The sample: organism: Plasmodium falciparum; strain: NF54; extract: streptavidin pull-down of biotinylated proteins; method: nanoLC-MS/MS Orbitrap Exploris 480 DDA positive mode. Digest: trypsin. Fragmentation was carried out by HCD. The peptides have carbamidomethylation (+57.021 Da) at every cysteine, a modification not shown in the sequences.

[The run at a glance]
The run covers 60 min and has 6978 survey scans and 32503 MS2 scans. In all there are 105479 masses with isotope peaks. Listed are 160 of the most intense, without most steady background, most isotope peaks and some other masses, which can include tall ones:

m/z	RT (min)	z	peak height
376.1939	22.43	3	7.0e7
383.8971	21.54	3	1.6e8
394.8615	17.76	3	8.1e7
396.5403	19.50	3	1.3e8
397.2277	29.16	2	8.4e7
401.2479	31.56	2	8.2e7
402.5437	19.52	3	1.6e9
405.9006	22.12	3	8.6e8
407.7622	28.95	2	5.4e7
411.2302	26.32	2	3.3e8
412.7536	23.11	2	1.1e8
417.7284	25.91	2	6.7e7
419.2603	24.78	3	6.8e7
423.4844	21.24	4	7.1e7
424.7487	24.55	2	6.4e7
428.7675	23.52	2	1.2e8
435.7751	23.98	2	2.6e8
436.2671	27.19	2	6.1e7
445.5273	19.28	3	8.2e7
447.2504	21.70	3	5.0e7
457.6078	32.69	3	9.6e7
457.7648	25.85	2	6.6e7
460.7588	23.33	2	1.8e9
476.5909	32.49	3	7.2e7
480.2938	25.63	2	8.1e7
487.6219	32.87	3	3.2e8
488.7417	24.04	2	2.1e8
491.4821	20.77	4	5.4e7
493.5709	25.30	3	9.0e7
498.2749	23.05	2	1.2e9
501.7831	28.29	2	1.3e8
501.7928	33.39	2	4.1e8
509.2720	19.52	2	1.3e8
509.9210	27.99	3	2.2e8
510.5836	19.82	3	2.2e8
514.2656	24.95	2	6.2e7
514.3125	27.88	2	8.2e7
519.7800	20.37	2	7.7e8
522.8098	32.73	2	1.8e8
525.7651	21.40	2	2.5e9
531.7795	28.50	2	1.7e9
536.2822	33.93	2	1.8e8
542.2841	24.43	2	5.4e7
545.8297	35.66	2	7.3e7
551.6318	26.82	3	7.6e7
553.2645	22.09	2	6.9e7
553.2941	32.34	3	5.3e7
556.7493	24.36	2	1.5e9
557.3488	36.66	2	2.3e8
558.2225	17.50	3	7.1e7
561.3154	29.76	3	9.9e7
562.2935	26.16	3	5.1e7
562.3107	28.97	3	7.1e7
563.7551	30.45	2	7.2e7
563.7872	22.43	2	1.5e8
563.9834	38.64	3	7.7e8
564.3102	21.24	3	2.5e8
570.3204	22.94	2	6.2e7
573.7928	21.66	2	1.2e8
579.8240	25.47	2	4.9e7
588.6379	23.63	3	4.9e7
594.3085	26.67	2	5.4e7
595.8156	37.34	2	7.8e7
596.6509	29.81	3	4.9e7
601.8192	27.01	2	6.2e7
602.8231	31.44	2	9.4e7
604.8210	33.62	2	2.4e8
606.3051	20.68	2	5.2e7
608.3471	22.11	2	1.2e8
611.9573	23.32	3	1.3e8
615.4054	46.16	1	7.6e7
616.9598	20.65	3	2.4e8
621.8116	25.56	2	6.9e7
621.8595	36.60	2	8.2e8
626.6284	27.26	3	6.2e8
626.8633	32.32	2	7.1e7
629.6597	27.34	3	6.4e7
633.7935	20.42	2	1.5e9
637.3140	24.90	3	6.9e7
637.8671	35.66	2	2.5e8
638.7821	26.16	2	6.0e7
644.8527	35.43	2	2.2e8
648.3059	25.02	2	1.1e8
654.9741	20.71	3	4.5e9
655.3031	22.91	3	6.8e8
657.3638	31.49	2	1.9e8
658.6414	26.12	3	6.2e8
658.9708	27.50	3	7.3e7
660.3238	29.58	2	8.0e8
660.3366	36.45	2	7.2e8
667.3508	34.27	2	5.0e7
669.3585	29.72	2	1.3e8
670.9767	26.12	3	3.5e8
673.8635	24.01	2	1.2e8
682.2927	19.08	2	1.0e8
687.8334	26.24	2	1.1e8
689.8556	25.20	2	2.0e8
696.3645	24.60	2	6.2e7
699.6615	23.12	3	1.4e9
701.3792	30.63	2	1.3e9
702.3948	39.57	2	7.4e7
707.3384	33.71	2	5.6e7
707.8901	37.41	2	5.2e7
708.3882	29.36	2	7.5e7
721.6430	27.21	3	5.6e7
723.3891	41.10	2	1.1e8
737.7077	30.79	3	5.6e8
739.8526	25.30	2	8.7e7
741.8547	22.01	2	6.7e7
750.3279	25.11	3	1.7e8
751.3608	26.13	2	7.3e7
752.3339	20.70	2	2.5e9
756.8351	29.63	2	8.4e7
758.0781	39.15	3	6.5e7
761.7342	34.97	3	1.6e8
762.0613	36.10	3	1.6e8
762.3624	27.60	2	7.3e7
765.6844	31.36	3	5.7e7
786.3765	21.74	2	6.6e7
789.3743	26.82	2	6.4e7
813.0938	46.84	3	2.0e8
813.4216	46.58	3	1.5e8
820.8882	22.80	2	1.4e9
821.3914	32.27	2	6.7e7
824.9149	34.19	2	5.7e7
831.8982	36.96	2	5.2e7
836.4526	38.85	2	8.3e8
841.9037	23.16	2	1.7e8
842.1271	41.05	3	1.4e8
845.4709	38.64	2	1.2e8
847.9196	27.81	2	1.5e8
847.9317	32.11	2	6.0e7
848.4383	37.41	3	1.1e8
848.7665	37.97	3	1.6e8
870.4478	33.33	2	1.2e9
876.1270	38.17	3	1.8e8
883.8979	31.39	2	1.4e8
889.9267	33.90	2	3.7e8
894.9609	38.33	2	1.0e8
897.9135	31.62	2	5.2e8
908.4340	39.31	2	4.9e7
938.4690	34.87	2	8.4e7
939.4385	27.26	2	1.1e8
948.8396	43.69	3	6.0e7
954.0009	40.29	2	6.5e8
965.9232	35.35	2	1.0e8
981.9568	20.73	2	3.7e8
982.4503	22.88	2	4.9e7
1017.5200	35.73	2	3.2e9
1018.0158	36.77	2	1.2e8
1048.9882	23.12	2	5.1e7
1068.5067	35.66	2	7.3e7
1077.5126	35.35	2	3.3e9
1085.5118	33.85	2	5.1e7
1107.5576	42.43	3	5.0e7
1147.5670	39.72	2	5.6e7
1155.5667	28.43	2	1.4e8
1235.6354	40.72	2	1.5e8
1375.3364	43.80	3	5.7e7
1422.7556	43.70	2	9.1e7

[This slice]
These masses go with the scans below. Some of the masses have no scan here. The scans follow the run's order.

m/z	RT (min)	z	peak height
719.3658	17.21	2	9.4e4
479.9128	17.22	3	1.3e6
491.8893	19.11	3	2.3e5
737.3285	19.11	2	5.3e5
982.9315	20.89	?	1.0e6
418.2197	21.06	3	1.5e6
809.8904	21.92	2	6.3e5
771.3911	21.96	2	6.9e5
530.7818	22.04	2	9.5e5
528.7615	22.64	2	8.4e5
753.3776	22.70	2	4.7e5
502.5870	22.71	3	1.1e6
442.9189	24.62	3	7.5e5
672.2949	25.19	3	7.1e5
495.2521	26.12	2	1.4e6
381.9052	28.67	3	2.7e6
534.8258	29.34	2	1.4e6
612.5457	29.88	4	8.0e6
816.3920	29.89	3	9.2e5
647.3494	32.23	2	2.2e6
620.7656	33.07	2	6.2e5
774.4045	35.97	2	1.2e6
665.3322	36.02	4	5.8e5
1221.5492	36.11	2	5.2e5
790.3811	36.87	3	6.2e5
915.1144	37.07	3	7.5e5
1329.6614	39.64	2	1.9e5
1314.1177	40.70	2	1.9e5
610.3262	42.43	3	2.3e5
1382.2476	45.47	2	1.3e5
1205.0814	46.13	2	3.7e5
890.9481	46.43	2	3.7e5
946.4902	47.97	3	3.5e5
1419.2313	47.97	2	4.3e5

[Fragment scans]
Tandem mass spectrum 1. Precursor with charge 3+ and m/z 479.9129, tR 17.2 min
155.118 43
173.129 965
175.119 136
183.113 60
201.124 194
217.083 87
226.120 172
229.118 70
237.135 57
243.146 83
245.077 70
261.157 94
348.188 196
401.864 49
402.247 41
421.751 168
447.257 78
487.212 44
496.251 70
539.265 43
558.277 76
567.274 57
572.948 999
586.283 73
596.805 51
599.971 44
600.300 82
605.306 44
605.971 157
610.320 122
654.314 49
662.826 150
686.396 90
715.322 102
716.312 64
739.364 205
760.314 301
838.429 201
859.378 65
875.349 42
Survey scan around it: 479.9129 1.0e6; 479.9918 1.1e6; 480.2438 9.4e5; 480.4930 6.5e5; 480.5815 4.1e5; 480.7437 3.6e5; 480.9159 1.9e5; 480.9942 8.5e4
Interpretation: IDENKVEYVSNK
Certainty: 99%
Fragment assignments: 261.157 -> y(2), 348.188 -> y(3), 447.257 -> y(4), 610.320 -> y(5), 739.364 -> y(6), 838.429 -> y(7), 605.306 -> y(10)^2, 662.826 -> y(11)^2, 229.118 -> b(2), 600.300 -> b(5), 243.146 -> y(2)-H2O, 654.314 -> y(11)-NH3^2, 201.124 -> a(2), 487.212 -> int(DENK)

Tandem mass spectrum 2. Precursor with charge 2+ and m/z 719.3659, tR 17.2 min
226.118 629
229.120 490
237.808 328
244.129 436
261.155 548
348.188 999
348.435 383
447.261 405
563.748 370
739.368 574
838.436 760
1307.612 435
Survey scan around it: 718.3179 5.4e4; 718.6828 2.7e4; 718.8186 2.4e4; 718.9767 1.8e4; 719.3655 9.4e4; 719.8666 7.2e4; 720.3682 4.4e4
Same neutral mass as scan 1, at another charge and at about the same time. The peaks in common include scan 1's b(2), y(2), y(3), y(4), y(6) and y(7).
Interpretation: IDENKVEYVSNK
Certainty: 99%
Fragment assignments: 261.155 -> y(2), 348.188 -> y(3), 447.261 -> y(4), 739.368 -> y(6), 838.436 -> y(7), 229.120 -> b(2), 244.129 -> y(2)-NH3, 1307.612 -> y(11)-NH3

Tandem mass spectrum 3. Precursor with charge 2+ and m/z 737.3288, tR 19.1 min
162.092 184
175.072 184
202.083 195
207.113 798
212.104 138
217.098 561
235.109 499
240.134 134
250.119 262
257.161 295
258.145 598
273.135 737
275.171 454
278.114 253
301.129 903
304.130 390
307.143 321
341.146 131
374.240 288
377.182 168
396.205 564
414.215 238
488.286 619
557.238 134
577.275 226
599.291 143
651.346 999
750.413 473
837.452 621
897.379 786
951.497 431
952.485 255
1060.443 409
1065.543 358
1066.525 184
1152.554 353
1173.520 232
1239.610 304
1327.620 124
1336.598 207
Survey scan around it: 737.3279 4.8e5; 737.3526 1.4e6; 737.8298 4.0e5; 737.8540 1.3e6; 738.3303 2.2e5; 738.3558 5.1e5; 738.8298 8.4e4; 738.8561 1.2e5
Interpretation: HYIYPNESYCK
Certainty: 99%
Fragment assignments: 307.143 -> y(2), 557.238 -> y(4), 897.379 -> y(7), 1060.443 -> y(8), 1173.520 -> y(9), 1336.598 -> y(10), 301.129 -> b(2), 414.215 -> b(3), 577.275 -> b(4), 396.205 -> b(3)-H2O, 273.135 -> a(2), 341.146 -> int(PNE)

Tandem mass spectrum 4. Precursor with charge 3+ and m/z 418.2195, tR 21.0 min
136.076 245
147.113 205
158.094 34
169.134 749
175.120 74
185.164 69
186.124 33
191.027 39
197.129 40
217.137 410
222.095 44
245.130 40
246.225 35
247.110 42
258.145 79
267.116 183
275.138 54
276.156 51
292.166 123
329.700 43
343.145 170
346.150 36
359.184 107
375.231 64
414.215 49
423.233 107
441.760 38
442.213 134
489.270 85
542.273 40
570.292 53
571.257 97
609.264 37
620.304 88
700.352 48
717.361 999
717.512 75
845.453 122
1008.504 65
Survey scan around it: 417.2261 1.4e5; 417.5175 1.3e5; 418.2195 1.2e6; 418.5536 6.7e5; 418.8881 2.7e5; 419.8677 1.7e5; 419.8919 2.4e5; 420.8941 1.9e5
Interpretation: LMYKPMNVEK
Certainty: 99%
Fragment assignments: 147.113 -> y(1), 276.156 -> y(2), 489.270 -> y(4), 620.304 -> y(5), 717.361 -> y(6), 359.184 -> y(6)^2, 845.453 -> y(7), 423.233 -> y(7)^2, 1008.504 -> y(8), 570.292 -> y(9)^2, 245.130 -> b(2), 258.145 -> y(2)-H2O, 217.137 -> a(2), 292.166 -> int(YK), 343.145 -> int(PMN), 442.213 -> int(PMNV), 571.257 -> int(PMNVE), 136.076 -> imm(Y)

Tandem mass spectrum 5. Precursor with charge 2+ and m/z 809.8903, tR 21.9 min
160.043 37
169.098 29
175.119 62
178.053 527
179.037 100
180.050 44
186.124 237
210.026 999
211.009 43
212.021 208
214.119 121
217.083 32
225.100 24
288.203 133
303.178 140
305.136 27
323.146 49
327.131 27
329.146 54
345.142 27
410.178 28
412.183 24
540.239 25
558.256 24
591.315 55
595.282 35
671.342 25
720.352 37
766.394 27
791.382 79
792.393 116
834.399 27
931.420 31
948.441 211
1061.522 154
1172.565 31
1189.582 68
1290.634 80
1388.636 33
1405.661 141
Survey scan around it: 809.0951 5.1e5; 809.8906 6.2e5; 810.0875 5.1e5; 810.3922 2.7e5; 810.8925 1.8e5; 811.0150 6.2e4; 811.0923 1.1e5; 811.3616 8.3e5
Interpretation: NVDTQINNETSDLR
Certainty: 99%
Fragment assignments: 175.119 -> y(1), 288.203 -> y(2), 591.315 -> y(5), 720.352 -> y(6), 834.399 -> y(7), 948.441 -> y(8), 1061.522 -> y(9), 1189.582 -> y(10), 1290.634 -> y(11), 1405.661 -> y(12), 214.119 -> b(2), 329.146 -> b(3), 558.256 -> b(5), 671.342 -> b(6), 931.420 -> y(8)-NH3, 1172.565 -> y(10)-NH3, 1388.636 -> y(12)-NH3, 412.183 -> b(4)-H2O, 540.239 -> b(5)-H2O, 186.124 -> a(2), 327.131 -> int(DTQ-H2O), 345.142 -> int(DTQ)

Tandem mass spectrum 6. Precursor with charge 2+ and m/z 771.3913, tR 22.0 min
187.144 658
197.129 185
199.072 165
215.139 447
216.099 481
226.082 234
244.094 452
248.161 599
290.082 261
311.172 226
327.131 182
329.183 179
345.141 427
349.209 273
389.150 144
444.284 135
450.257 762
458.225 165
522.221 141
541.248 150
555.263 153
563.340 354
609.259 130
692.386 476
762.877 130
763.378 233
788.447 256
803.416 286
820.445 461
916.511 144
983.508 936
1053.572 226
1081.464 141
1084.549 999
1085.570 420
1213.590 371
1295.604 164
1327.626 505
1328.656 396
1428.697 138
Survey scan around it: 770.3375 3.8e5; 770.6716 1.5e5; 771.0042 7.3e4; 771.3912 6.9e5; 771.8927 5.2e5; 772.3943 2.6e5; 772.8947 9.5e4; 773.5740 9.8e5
Interpretation: LTNETYQEITTTK
Certainty: 99%
Fragment assignments: 248.161 -> y(2), 349.209 -> y(3), 450.257 -> y(4), 563.340 -> y(5), 692.386 -> y(6), 820.445 -> y(7), 983.508 -> y(8), 1084.549 -> y(9), 1213.590 -> y(10), 1327.626 -> y(11), 1428.697 -> y(12), 215.139 -> b(2), 329.183 -> b(3), 458.225 -> b(4), 803.416 -> y(7)-NH3, 197.129 -> b(2)-H2O, 311.172 -> b(3)-H2O, 187.144 -> a(2), 762.877 -> precursor-NH3^2, 216.099 -> int(TN), 226.082 -> int(NE-H2O), 244.094 -> int(NE), 327.131 -> int(TNE-H2O), 345.141 -> int(TNE), 522.221 -> int(ETYQ), 763.378 -> precursor-NH3^2+i

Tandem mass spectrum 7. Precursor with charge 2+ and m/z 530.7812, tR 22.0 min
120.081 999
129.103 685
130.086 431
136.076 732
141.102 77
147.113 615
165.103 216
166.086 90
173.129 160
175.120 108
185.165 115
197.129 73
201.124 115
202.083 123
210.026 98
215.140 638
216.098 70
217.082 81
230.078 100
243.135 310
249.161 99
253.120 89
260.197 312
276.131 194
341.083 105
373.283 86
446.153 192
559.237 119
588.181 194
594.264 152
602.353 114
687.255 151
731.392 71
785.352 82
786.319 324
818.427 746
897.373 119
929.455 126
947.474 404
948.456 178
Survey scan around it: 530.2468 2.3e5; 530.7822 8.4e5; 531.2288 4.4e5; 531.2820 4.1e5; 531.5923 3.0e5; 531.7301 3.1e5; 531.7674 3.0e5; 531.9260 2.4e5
Interpretation: IESENDILK
Certainty: 99%
Fragment assignments: 147.113 -> y(1), 260.197 -> y(2), 373.283 -> y(3), 602.353 -> y(5), 731.392 -> y(6), 818.427 -> y(7), 947.474 -> y(8), 243.135 -> b(2), 129.103 -> y(1)-H2O, 130.086 -> y(1)-NH3, 929.455 -> y(8)-H2O, 215.140 -> a(2), 446.153 -> int(SEND)

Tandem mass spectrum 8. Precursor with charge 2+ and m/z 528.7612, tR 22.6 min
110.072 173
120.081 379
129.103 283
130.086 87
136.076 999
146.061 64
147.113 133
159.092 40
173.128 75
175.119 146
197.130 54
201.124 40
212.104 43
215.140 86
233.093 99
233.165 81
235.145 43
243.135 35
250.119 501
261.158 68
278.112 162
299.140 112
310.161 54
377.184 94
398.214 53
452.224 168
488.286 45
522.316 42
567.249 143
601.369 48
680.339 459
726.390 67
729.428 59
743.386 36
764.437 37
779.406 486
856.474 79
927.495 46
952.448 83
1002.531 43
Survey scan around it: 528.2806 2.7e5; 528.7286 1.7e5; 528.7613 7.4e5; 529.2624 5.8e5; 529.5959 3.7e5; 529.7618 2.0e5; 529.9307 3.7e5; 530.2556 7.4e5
Interpretation: NYVLDNYR
Certainty: 99%
Fragment assignments: 175.119 -> y(1), 452.224 -> y(3), 567.249 -> y(4), 680.339 -> y(5), 779.406 -> y(6), 278.112 -> b(2), 377.184 -> b(3), 250.119 -> a(2), 136.076 -> imm(Y)

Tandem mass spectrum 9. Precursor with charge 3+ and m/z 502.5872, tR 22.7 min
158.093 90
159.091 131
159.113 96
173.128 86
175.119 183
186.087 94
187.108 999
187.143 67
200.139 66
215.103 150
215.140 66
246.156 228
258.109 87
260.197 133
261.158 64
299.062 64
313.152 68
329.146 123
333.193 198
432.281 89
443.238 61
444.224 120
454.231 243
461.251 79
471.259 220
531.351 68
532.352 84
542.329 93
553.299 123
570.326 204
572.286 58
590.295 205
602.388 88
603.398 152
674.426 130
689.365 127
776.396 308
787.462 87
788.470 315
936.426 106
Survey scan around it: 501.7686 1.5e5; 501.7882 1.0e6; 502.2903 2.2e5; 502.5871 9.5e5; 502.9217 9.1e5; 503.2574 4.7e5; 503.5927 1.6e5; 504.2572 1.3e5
Interpretation: KIDNVCSVEQWK
Certainty: 99%
Fragment assignments: 333.193 -> y(2), 461.251 -> y(3), 590.295 -> y(4), 689.365 -> y(5), 776.396 -> y(6), 936.426 -> y(7), 471.259 -> b(4), 570.326 -> b(5), 443.238 -> y(3)-H2O, 444.224 -> y(3)-NH3, 572.286 -> y(4)-H2O, 454.231 -> b(4)-NH3, 553.299 -> b(5)-NH3, 542.329 -> a(5), 159.091 -> imm(W)
Likely also present: DVNAAVATIK, 2+, precursor 501.29. Ions: 215.103 -> b(2), 260.197 -> y(2), 329.146 -> b(3), 432.281 -> y(4), 531.351 -> y(5), 602.388 -> y(6)

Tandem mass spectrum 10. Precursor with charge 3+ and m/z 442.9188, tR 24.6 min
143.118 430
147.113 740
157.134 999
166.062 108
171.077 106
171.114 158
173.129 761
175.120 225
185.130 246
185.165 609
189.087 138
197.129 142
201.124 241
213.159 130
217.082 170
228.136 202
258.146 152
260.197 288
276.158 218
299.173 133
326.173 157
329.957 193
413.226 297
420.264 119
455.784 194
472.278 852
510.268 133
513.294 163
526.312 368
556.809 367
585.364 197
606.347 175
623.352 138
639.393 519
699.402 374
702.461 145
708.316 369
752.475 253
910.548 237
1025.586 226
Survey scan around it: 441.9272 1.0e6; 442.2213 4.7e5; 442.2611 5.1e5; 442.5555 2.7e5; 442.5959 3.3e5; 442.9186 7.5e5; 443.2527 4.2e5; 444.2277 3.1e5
Interpretation: ISTDGTIILHTR
Certainty: 99%
Fragment assignments: 175.120 -> y(1), 413.226 -> y(3), 526.312 -> y(4), 639.393 -> y(5), 752.475 -> y(6), 910.548 -> y(8), 455.784 -> y(8)^2, 1025.586 -> y(9), 513.294 -> y(9)^2, 201.124 -> b(2), 173.129 -> a(2)

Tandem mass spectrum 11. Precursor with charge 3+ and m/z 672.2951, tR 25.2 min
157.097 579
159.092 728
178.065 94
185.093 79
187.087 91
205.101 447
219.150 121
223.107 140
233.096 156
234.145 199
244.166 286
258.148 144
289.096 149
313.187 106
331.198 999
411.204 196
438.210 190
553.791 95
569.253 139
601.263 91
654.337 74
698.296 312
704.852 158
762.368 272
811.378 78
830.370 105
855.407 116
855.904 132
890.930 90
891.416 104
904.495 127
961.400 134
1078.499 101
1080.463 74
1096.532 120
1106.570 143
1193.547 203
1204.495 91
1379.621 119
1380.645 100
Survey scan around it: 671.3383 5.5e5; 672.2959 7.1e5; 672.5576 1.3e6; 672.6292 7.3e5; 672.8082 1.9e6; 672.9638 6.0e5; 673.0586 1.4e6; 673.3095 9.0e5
Interpretation: HSNVMEINEMNNYYEK
Certainty: 90%
Fragment assignments: 830.370 -> y(6), 1204.495 -> y(9), 438.210 -> b(4), 569.253 -> b(5), 698.296 -> b(6), 811.378 -> b(7), 258.148 -> y(2)-H2O

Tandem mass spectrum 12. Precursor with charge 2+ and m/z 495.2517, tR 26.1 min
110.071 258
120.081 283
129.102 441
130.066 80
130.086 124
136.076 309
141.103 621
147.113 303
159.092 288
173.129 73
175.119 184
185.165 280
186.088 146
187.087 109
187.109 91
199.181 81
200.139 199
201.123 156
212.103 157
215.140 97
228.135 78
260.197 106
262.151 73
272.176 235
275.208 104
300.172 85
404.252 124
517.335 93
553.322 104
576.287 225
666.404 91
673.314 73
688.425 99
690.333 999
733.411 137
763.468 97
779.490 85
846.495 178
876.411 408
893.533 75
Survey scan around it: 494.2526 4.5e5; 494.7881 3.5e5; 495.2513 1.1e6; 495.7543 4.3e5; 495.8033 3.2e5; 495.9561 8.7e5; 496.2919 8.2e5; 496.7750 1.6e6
Interpretation: IWNWQSR
Certainty: 99%
Fragment assignments: 175.119 -> y(1), 262.151 -> y(2), 576.287 -> y(4), 690.333 -> y(5), 876.411 -> y(6), 300.172 -> b(2), 673.314 -> y(5)-NH3, 272.176 -> a(2), 159.092 -> imm(W)

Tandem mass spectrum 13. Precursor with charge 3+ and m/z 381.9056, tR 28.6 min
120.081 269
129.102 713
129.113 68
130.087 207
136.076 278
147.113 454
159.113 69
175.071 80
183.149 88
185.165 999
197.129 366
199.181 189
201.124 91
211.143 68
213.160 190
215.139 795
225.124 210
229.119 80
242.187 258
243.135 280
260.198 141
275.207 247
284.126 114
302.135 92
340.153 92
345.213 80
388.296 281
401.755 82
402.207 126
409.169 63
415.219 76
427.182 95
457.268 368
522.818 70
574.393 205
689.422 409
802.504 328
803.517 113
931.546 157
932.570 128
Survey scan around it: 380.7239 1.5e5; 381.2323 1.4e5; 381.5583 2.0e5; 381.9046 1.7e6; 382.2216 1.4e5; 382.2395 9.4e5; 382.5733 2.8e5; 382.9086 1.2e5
Interpretation: VIELDSVLKK
Certainty: 99%
Fragment assignments: 147.113 -> y(1), 275.207 -> y(2), 388.296 -> y(3), 574.393 -> y(5), 689.422 -> y(6), 345.213 -> y(6)^2, 802.504 -> y(7), 401.755 -> y(7)^2, 931.546 -> y(8), 522.818 -> y(9)^2, 213.160 -> b(2), 129.102 -> y(1)-H2O, 130.087 -> y(1)-NH3, 457.268 -> y(8)-H2O^2, 185.165 -> a(2), 201.124 -> int(LD-CO), 215.139 -> int(IE-CO), 225.124 -> int(IE-H2O), 229.119 -> int(LD), 242.187 -> int(LK), 243.135 -> int(IE), 284.126 -> int(DSV-H2O), 302.135 -> int(DSV), 415.219 -> int(LDSV)

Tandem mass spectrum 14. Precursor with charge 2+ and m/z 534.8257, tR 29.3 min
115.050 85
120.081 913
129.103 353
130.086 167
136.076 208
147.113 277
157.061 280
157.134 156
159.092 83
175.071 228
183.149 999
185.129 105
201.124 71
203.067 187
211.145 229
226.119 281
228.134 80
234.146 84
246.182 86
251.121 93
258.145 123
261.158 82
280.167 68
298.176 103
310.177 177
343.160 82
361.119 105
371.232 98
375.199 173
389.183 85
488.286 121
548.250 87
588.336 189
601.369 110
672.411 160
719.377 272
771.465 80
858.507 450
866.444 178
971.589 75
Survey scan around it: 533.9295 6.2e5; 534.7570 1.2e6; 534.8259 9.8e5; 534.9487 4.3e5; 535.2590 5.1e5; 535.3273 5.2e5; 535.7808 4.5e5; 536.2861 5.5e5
Interpretation: PISVALLNNK
Certainty: 99%
Fragment assignments: 147.113 -> y(1), 261.158 -> y(2), 375.199 -> y(3), 488.286 -> y(4), 601.369 -> y(5), 672.411 -> y(6), 771.465 -> y(7), 858.507 -> y(8), 971.589 -> y(9), 211.145 -> b(2), 298.176 -> b(3), 129.103 -> y(1)-H2O, 130.086 -> y(1)-NH3, 280.167 -> b(3)-H2O, 183.149 -> a(2), 258.145 -> int(SVA), 371.232 -> int(ISVA)

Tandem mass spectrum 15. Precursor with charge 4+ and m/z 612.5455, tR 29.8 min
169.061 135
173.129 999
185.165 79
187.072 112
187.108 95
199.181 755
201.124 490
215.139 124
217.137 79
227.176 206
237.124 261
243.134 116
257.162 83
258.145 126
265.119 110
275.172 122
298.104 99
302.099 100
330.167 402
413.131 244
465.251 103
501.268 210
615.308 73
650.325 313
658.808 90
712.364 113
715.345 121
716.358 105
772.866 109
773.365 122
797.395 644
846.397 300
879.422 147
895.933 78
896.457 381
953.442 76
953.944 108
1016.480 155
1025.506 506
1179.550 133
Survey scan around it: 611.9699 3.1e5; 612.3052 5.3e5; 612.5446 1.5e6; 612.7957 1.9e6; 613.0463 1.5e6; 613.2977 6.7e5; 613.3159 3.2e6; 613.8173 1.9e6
Interpretation: IIEGEDVFDLHYHYTNPEQK
Certainty: 99%
Fragment assignments: 275.172 -> y(2), 501.268 -> y(4), 615.308 -> y(5), 716.358 -> y(6), 879.422 -> y(7), 1016.480 -> y(8), 1179.550 -> y(9), 658.808 -> y(10)^2, 715.345 -> y(11)^2, 772.866 -> y(12)^2, 846.397 -> y(13)^2, 895.933 -> y(14)^2, 953.442 -> y(15)^2, 227.176 -> b(2), 257.162 -> y(2)-H2O, 258.145 -> y(2)-NH3, 199.181 -> a(2), 302.099 -> int(GED), 773.365 -> y(12)^2+i, 953.944 -> y(15)^2+i

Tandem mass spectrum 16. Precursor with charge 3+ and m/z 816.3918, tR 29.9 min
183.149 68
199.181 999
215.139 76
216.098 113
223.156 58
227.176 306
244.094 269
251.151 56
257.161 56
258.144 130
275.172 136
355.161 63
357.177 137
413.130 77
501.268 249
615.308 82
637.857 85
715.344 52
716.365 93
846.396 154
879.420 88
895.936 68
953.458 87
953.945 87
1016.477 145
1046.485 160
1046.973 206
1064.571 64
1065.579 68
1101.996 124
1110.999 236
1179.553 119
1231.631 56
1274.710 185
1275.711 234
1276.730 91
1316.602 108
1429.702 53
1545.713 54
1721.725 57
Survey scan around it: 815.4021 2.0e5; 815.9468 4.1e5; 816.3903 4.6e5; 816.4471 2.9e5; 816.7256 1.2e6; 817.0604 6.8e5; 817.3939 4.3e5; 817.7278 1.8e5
The same neutral mass as scan 15, in a different charge state and at about the same time. Recurring here: scan 15's y(6), y(7), y(8), y(9), y(11)^2, y(13)^2, y(14)^2 and y(15)^2.
Interpretation: IIEGEDVFDLHYHYTNPEQK
Certainty: 99%
Fragment assignments: 275.172 -> y(2), 501.268 -> y(4), 615.308 -> y(5), 716.365 -> y(6), 879.420 -> y(7), 1016.477 -> y(8), 1179.553 -> y(9), 1316.602 -> y(10), 1429.702 -> y(11), 715.344 -> y(11)^2, 846.396 -> y(13)^2, 895.936 -> y(14)^2, 953.458 -> y(15)^2, 1046.485 -> y(17)^2, 1110.999 -> y(18)^2, 227.176 -> b(2), 257.161 -> y(2)-H2O, 258.144 -> y(2)-NH3, 1101.996 -> y(18)-H2O^2, 199.181 -> a(2), 216.098 -> int(TN), 223.156 -> int(LH-CO), 251.151 -> int(LH), 355.161 -> int(PEQ)

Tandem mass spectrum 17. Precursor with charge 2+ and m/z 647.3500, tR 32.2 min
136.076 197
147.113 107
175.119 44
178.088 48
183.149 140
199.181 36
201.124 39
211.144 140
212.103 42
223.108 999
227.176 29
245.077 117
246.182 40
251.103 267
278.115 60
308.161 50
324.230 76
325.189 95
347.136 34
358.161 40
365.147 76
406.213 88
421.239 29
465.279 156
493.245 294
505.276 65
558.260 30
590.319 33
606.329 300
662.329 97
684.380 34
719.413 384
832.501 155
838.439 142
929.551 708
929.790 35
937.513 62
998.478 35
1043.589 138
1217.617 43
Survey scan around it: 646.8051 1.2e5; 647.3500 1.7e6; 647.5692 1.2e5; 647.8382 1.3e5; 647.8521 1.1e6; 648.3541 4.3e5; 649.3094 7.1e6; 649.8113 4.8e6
Interpretation: SYNPLLLSCVK
Certainty: 99%
Fragment assignments: 147.113 -> y(1), 246.182 -> y(2), 406.213 -> y(3), 493.245 -> y(4), 606.329 -> y(5), 719.413 -> y(6), 832.501 -> y(7), 929.551 -> y(8), 465.279 -> y(8)^2, 1043.589 -> y(9), 251.103 -> b(2), 365.147 -> b(3), 347.136 -> b(3)-H2O, 558.260 -> b(5)-NH3, 223.108 -> a(2), 183.149 -> int(PL-CO), 199.181 -> int(LL-CO), 201.124 -> int(LS), 211.144 -> int(PL), 212.103 -> int(NP), 227.176 -> int(LL), 278.115 -> int(YN), 324.230 -> int(PLL), 325.189 -> int(NPL), 684.380 -> int(PLLLSC), 136.076 -> imm(Y)

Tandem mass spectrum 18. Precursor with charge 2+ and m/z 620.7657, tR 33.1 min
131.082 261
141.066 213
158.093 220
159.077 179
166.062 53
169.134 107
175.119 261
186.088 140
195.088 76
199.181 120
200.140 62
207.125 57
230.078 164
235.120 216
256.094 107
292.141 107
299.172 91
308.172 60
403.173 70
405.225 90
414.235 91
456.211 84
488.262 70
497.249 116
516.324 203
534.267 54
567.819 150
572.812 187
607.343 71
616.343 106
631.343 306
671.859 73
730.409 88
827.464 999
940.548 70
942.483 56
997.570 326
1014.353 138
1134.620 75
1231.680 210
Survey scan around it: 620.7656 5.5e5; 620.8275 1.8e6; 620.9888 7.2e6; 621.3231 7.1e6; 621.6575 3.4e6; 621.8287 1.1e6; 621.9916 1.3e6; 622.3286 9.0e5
Interpretation: unknown

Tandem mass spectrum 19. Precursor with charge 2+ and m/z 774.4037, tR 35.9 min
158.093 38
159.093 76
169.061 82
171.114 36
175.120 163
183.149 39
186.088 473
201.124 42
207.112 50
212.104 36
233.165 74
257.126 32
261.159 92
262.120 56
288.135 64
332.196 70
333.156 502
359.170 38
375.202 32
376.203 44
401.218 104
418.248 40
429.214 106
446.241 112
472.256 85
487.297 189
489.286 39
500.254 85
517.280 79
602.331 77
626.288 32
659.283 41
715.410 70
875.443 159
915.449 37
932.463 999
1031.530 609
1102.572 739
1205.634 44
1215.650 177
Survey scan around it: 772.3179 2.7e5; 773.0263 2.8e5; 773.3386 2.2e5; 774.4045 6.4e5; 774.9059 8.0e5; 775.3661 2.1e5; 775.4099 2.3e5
Interpretation: ANFLAVGCLDNVVR
Certainty: 99%
Fragment assignments: 175.120 -> y(1), 487.297 -> y(4), 602.331 -> y(5), 715.410 -> y(6), 875.443 -> y(7), 932.463 -> y(8), 1031.530 -> y(9), 1102.572 -> y(10), 1215.650 -> y(11), 186.088 -> b(2), 333.156 -> b(3), 446.241 -> b(4), 517.280 -> b(5), 169.061 -> b(2)-NH3, 429.214 -> b(4)-NH3, 500.254 -> b(5)-NH3, 158.093 -> a(2), 418.248 -> a(4), 489.286 -> a(5), 171.114 -> int(AV), 233.165 -> int(FL-CO), 261.159 -> int(FL), 262.120 -> int(NF), 332.196 -> int(FLA), 375.202 -> int(NFL)

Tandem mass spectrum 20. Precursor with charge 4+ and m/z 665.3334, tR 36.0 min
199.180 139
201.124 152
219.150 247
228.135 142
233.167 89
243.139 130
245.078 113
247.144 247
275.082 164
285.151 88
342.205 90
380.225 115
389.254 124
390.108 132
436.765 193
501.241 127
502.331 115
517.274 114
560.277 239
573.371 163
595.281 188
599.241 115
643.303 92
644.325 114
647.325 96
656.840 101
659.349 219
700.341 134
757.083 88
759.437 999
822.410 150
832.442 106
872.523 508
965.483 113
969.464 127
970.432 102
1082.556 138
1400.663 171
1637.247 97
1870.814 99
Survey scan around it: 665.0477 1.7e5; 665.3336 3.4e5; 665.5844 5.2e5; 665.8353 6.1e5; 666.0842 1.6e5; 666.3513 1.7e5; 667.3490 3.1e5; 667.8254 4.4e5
Interpretation: NCDILIHEATFDDELLGEAINKK
Certainty: 90%
Fragment assignments: 389.254 -> y(3), 502.331 -> y(4), 573.371 -> y(5), 759.437 -> y(7), 380.225 -> y(7)^2, 872.523 -> y(8), 436.765 -> y(8)^2, 832.442 -> y(15)^2, 965.483 -> y(17)^2, 757.083 -> y(20)^3, 275.082 -> b(2), 390.108 -> b(3), 599.241 -> b(5)-NH3, 970.432 -> b(17)-NH3^2, 228.135 -> int(IN), 245.078 -> int(DE), 342.205 -> int(DIL)

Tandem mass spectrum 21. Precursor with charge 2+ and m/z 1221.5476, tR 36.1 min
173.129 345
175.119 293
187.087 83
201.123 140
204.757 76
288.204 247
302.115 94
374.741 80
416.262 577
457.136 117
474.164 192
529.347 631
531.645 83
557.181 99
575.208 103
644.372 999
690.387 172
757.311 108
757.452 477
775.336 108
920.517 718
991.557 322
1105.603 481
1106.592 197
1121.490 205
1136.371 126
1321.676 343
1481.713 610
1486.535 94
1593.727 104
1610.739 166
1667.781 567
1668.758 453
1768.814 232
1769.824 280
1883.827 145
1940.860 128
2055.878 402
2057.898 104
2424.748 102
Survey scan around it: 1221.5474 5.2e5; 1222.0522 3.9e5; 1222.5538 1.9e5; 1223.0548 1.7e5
Interpretation: no confident match

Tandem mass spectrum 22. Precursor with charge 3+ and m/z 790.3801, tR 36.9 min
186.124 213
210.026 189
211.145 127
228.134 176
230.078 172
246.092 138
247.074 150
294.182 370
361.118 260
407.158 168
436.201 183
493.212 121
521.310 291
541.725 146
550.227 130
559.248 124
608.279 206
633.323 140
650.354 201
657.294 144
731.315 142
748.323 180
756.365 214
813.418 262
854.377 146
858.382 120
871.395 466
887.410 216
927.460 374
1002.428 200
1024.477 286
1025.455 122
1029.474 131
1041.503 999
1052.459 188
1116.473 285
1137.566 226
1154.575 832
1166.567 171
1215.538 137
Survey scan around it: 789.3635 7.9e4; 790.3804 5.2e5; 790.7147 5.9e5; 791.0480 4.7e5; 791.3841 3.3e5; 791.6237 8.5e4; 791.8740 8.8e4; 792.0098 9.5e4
Interpretation: NDKNQGVDMNVLNNYENLFK
Certainty: 99%
Fragment assignments: 294.182 -> y(2), 521.310 -> y(4), 650.354 -> y(5), 813.418 -> y(6), 927.460 -> y(7), 1041.503 -> y(8), 1154.575 -> y(9), 230.078 -> b(2), 657.294 -> b(6), 756.365 -> b(7), 871.395 -> b(8), 436.201 -> b(8)^2, 1002.428 -> b(9), 1116.473 -> b(10), 1215.538 -> b(11), 608.279 -> b(11)^2, 633.323 -> y(5)-NH3, 1024.477 -> y(8)-NH3, 1137.566 -> y(9)-NH3, 854.377 -> b(8)-NH3, 493.212 -> b(9)-NH3^2, 550.227 -> b(10)-NH3^2, 1029.474 -> b(18)-H2O^2, 228.134 -> int(LN), 246.092 -> int(MN), 247.074 -> int(DM), 361.118 -> int(DMN), 407.158 -> int(NYE)

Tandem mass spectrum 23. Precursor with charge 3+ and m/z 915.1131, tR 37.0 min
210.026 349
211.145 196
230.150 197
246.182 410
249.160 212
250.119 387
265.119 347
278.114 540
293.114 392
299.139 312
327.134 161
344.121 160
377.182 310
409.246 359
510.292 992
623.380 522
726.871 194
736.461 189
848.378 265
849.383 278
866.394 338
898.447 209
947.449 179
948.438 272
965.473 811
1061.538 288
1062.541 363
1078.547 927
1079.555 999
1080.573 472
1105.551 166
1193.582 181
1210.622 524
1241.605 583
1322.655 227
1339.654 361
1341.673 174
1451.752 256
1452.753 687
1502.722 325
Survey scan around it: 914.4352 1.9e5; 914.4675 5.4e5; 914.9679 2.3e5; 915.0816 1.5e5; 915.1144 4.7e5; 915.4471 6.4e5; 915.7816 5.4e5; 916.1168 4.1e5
Interpretation: TKEEYNTVLYYEMNNDIITYVK
Certainty: 99%
Fragment assignments: 246.182 -> y(2), 409.246 -> y(3), 510.292 -> y(4), 623.380 -> y(5), 736.461 -> y(6), 1210.622 -> y(10), 1339.654 -> y(11), 1502.722 -> y(12), 230.150 -> b(2), 866.394 -> b(7), 965.473 -> b(8), 1078.547 -> b(9), 1241.605 -> b(10), 1062.541 -> y(9)-NH3, 1193.582 -> y(10)-NH3, 848.378 -> b(7)-H2O, 947.449 -> b(8)-H2O, 948.438 -> b(8)-NH3, 250.119 -> int(YN-CO), 265.119 -> int(TY), 278.114 -> int(YN), 293.114 -> int(EY), 299.139 -> int(YY-CO), 327.134 -> int(YY), 344.121 -> int(NND), 849.383 -> b(7)-H2O+i, 1079.555 -> b(9)+i

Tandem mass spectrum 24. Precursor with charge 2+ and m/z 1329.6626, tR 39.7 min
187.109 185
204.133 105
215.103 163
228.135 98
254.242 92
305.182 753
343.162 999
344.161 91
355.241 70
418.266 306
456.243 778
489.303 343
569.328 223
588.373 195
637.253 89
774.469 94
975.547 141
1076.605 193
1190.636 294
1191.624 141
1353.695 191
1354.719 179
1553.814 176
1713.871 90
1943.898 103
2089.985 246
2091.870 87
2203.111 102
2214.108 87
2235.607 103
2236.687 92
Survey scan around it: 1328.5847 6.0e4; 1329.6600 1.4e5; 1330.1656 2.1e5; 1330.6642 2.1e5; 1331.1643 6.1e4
Interpretation: DVQLIFDNCSLYNTSNSVVAITGK
Certainty: 99%
Fragment assignments: 204.133 -> y(2), 305.182 -> y(3), 418.266 -> y(4), 489.303 -> y(5), 588.373 -> y(6), 774.469 -> y(8), 975.547 -> y(10), 1076.605 -> y(11), 1190.636 -> y(12), 1353.695 -> y(13), 1553.814 -> y(15), 1713.871 -> y(16), 2089.985 -> y(19), 215.103 -> b(2), 343.162 -> b(3), 456.243 -> b(4), 569.328 -> b(5), 187.109 -> a(2), 228.135 -> int(VQ)

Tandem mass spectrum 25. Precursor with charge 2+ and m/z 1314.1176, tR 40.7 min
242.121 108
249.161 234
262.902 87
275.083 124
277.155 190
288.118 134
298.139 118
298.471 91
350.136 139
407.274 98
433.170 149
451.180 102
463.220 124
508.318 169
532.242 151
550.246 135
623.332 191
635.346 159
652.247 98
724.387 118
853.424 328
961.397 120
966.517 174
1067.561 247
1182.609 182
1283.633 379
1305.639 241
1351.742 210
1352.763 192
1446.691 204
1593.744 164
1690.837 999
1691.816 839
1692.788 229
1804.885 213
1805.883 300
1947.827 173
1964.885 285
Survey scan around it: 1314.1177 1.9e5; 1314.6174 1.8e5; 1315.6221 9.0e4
Interpretation: IYADTVCNPFYTDTLETDTFLK
Certainty: 99%
Fragment assignments: 508.318 -> y(4), 623.332 -> y(5), 724.387 -> y(6), 853.424 -> y(7), 966.517 -> y(8), 1067.561 -> y(9), 1182.609 -> y(10), 1283.633 -> y(11), 1446.691 -> y(12), 1593.744 -> y(13), 1690.837 -> y(14), 1804.885 -> y(15), 1964.885 -> y(16), 277.155 -> b(2), 463.220 -> b(4), 249.161 -> a(2), 275.083 -> int(CN), 288.118 -> int(ADT), 350.136 -> int(YAD), 451.180 -> int(YADT), 1805.883 -> y(15)+i

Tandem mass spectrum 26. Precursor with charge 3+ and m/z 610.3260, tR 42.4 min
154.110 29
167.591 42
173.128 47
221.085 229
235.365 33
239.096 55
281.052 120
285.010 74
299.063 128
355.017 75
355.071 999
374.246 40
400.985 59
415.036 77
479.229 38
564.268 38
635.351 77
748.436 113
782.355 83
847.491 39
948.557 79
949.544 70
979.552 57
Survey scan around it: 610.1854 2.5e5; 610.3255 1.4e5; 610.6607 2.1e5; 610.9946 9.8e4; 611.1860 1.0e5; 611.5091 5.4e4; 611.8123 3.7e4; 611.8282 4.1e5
Interpretation: NDKYNFVTVLFNNLK
Certainty: 90%
Fragment assignments: 374.246 -> y(3), 635.351 -> y(5), 748.436 -> y(6), 847.491 -> y(7), 948.557 -> y(8), 782.355 -> b(6)

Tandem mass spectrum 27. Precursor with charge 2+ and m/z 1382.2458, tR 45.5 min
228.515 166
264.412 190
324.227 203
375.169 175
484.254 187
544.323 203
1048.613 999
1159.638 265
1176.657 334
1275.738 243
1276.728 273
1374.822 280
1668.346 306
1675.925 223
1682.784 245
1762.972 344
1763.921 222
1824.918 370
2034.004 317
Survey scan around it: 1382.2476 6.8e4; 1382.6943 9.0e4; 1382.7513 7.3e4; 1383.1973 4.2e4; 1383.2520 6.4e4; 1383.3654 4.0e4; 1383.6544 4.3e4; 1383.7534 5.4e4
Interpretation: SVFPLLTNESSDVVVQPYNSILTLK
Certainty: 90%
Fragment assignments: 1048.613 -> y(9), 1176.657 -> y(10), 1275.738 -> y(11), 1374.822 -> y(12), 1675.925 -> y(15), 1762.972 -> y(16), 544.323 -> b(5), 1159.638 -> y(10)-NH3, 375.169 -> int(PYN)

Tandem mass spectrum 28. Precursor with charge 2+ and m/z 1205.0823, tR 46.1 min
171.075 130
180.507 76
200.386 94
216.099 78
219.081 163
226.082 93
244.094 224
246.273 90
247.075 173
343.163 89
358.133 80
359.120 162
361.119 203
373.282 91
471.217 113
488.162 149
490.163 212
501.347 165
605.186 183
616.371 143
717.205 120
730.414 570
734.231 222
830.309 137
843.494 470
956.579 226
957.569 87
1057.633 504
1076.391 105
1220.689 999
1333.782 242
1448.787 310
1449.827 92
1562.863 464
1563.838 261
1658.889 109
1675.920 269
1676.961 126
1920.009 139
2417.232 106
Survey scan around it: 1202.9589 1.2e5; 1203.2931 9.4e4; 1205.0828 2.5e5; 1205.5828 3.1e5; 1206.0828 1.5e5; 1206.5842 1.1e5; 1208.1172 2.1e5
Interpretation: DMNEDELNDIYTLLNDQIIK
Certainty: 99%
Fragment assignments: 373.282 -> y(3), 501.347 -> y(4), 616.371 -> y(5), 730.414 -> y(6), 843.494 -> y(7), 956.579 -> y(8), 1057.633 -> y(9), 1220.689 -> y(10), 1333.782 -> y(11), 1448.787 -> y(12), 1562.863 -> y(13), 1675.920 -> y(14), 1920.009 -> y(16), 247.075 -> b(2), 361.119 -> b(3), 490.163 -> b(4), 605.186 -> b(5), 734.231 -> b(6), 1076.391 -> b(9), 1658.889 -> y(14)-NH3, 717.205 -> b(6)-NH3, 219.081 -> a(2), 216.099 -> int(NE-CO), 226.082 -> int(NE-H2O), 244.094 -> int(NE), 343.163 -> int(LND), 359.120 -> int(NED), 488.162 -> int(NEDE)

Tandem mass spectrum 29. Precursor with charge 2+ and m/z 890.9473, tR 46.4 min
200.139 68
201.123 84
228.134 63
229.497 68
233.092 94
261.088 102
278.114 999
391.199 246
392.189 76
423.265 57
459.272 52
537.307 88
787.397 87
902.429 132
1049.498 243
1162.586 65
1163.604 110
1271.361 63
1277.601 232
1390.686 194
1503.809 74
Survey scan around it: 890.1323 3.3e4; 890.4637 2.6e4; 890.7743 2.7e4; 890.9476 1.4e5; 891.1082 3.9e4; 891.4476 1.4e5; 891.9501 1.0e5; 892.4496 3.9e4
Interpretation: YNILDIFDYSNLYK
Certainty: 99%
Fragment assignments: 423.265 -> y(3), 537.307 -> y(4), 787.397 -> y(6), 902.429 -> y(7), 1049.498 -> y(8), 1162.586 -> y(9), 1277.601 -> y(10), 1390.686 -> y(11), 278.114 -> b(2), 391.199 -> b(3), 261.088 -> b(2)-NH3, 200.139 -> int(NI-CO), 228.134 -> int(NI)

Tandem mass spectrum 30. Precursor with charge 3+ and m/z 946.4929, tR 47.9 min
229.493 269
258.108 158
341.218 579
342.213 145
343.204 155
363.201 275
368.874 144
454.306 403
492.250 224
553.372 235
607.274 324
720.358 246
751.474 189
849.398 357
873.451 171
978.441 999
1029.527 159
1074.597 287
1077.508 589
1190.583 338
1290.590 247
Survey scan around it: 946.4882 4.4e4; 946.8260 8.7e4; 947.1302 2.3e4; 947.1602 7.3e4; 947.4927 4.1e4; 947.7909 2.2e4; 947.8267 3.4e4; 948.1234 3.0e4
Interpretation: LVQLVSFTGEPLSFELVEELDETSR
Certainty: 99%
Fragment assignments: 363.201 -> y(3), 492.250 -> y(4), 607.274 -> y(5), 720.358 -> y(6), 849.398 -> y(7), 978.441 -> y(8), 1077.508 -> y(9), 1190.583 -> y(10), 341.218 -> b(3), 454.306 -> b(4), 553.372 -> b(5), 1074.597 -> b(10)

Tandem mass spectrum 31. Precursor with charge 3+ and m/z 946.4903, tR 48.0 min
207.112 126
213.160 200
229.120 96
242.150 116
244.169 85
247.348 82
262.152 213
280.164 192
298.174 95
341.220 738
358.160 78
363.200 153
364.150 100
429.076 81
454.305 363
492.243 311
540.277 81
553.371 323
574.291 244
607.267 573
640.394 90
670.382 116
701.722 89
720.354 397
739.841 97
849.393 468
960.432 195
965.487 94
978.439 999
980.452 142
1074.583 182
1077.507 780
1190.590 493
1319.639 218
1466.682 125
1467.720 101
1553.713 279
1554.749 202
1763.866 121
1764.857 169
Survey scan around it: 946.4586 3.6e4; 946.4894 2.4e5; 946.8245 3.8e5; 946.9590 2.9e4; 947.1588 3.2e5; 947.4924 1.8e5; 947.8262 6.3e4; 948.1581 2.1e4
The same precursor as scan 30 and at about the same time. The peaks in common include that scan's y(3), y(4), y(5), y(6), y(7), y(8), y(9) and y(10).
Interpretation: LVQLVSFTGEPLSFELVEELDETSR
Certainty: 99%
Fragment assignments: 262.152 -> y(2), 363.200 -> y(3), 492.243 -> y(4), 607.267 -> y(5), 720.354 -> y(6), 849.393 -> y(7), 978.439 -> y(8), 1077.507 -> y(9), 1190.590 -> y(10), 1319.639 -> y(11), 1466.682 -> y(12), 1553.713 -> y(13), 1763.866 -> y(15), 213.160 -> b(2), 341.220 -> b(3), 454.305 -> b(4), 553.371 -> b(5), 640.394 -> b(6), 1074.583 -> b(10), 960.432 -> y(8)-H2O, 229.120 -> int(VE), 242.150 -> int(QL), 280.164 -> int(PLS-H2O), 298.174 -> int(PLS), 358.160 -> int(VEE), 364.150 -> int(SFE), 574.291 -> int(PLSFE), 1764.857 -> y(15)+i

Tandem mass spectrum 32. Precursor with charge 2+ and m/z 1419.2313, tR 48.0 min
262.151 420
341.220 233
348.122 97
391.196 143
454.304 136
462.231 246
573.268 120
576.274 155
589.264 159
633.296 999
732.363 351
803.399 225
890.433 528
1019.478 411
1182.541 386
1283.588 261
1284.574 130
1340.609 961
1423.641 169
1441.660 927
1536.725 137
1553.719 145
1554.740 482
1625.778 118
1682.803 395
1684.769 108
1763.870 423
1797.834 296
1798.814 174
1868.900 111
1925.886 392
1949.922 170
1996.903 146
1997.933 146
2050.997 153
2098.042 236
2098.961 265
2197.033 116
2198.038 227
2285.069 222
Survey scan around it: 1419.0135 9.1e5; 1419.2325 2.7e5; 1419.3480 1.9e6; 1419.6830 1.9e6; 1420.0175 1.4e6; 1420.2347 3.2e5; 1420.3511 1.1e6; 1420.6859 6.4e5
The same neutral mass as scan 31, at another charge and at about the same time. The peaks in common include scan 31's b(3), b(4), y(2), y(13) and y(15).
Interpretation: LVQLVSFTGEPLSFELVEELDETSR
Certainty: 90%
Fragment assignments: 262.151 -> y(2), 1553.719 -> y(13), 1763.870 -> y(15), 1949.922 -> y(17), 2050.997 -> y(18), 2198.038 -> y(19), 2285.069 -> y(20), 341.220 -> b(3), 454.304 -> b(4), 589.264 -> y(5)-H2O, 1536.725 -> y(13)-NH3

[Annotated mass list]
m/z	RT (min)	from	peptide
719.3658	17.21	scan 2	IDENKVEYVSNK
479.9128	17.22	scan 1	IDENKVEYVSNK
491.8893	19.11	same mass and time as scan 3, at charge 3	HYIYPNESYCK
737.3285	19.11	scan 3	HYIYPNESYCK
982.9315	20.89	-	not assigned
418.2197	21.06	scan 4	LMYKPMNVEK
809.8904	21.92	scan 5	NVDTQINNETSDLR
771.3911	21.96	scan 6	LTNETYQEITTTK
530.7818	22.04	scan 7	IESENDILK
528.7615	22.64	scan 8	NYVLDNYR
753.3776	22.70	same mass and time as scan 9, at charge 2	KIDNVCSVEQWK
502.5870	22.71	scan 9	KIDNVCSVEQWK
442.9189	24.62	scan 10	ISTDGTIILHTR
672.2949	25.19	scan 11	HSNVMEINEMNNYYEK
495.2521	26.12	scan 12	IWNWQSR
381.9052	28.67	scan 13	VIELDSVLKK
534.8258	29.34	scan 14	PISVALLNNK
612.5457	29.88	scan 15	IIEGEDVFDLHYHYTNPEQK
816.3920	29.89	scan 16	IIEGEDVFDLHYHYTNPEQK
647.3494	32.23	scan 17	SYNPLLLSCVK
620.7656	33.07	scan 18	not assigned
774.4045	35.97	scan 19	ANFLAVGCLDNVVR
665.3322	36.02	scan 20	NCDILIHEATFDDELLGEAINKK
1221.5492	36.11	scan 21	not assigned
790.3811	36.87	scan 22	NDKNQGVDMNVLNNYENLFK
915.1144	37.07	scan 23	TKEEYNTVLYYEMNNDIITYVK
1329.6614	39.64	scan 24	DVQLIFDNCSLYNTSNSVVAITGK
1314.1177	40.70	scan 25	IYADTVCNPFYTDTLETDTFLK
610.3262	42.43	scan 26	NDKYNFVTVLFNNLK
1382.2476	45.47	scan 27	SVFPLLTNESSDVVVQPYNSILTLK
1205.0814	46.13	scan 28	DMNEDELNDIYTLLNDQIIK
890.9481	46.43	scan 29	YNILDIFDYSNLYK
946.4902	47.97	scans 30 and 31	LVQLVSFTGEPLSFELVEELDETSR
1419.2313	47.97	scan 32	LVQLVSFTGEPLSFELVEELDETSR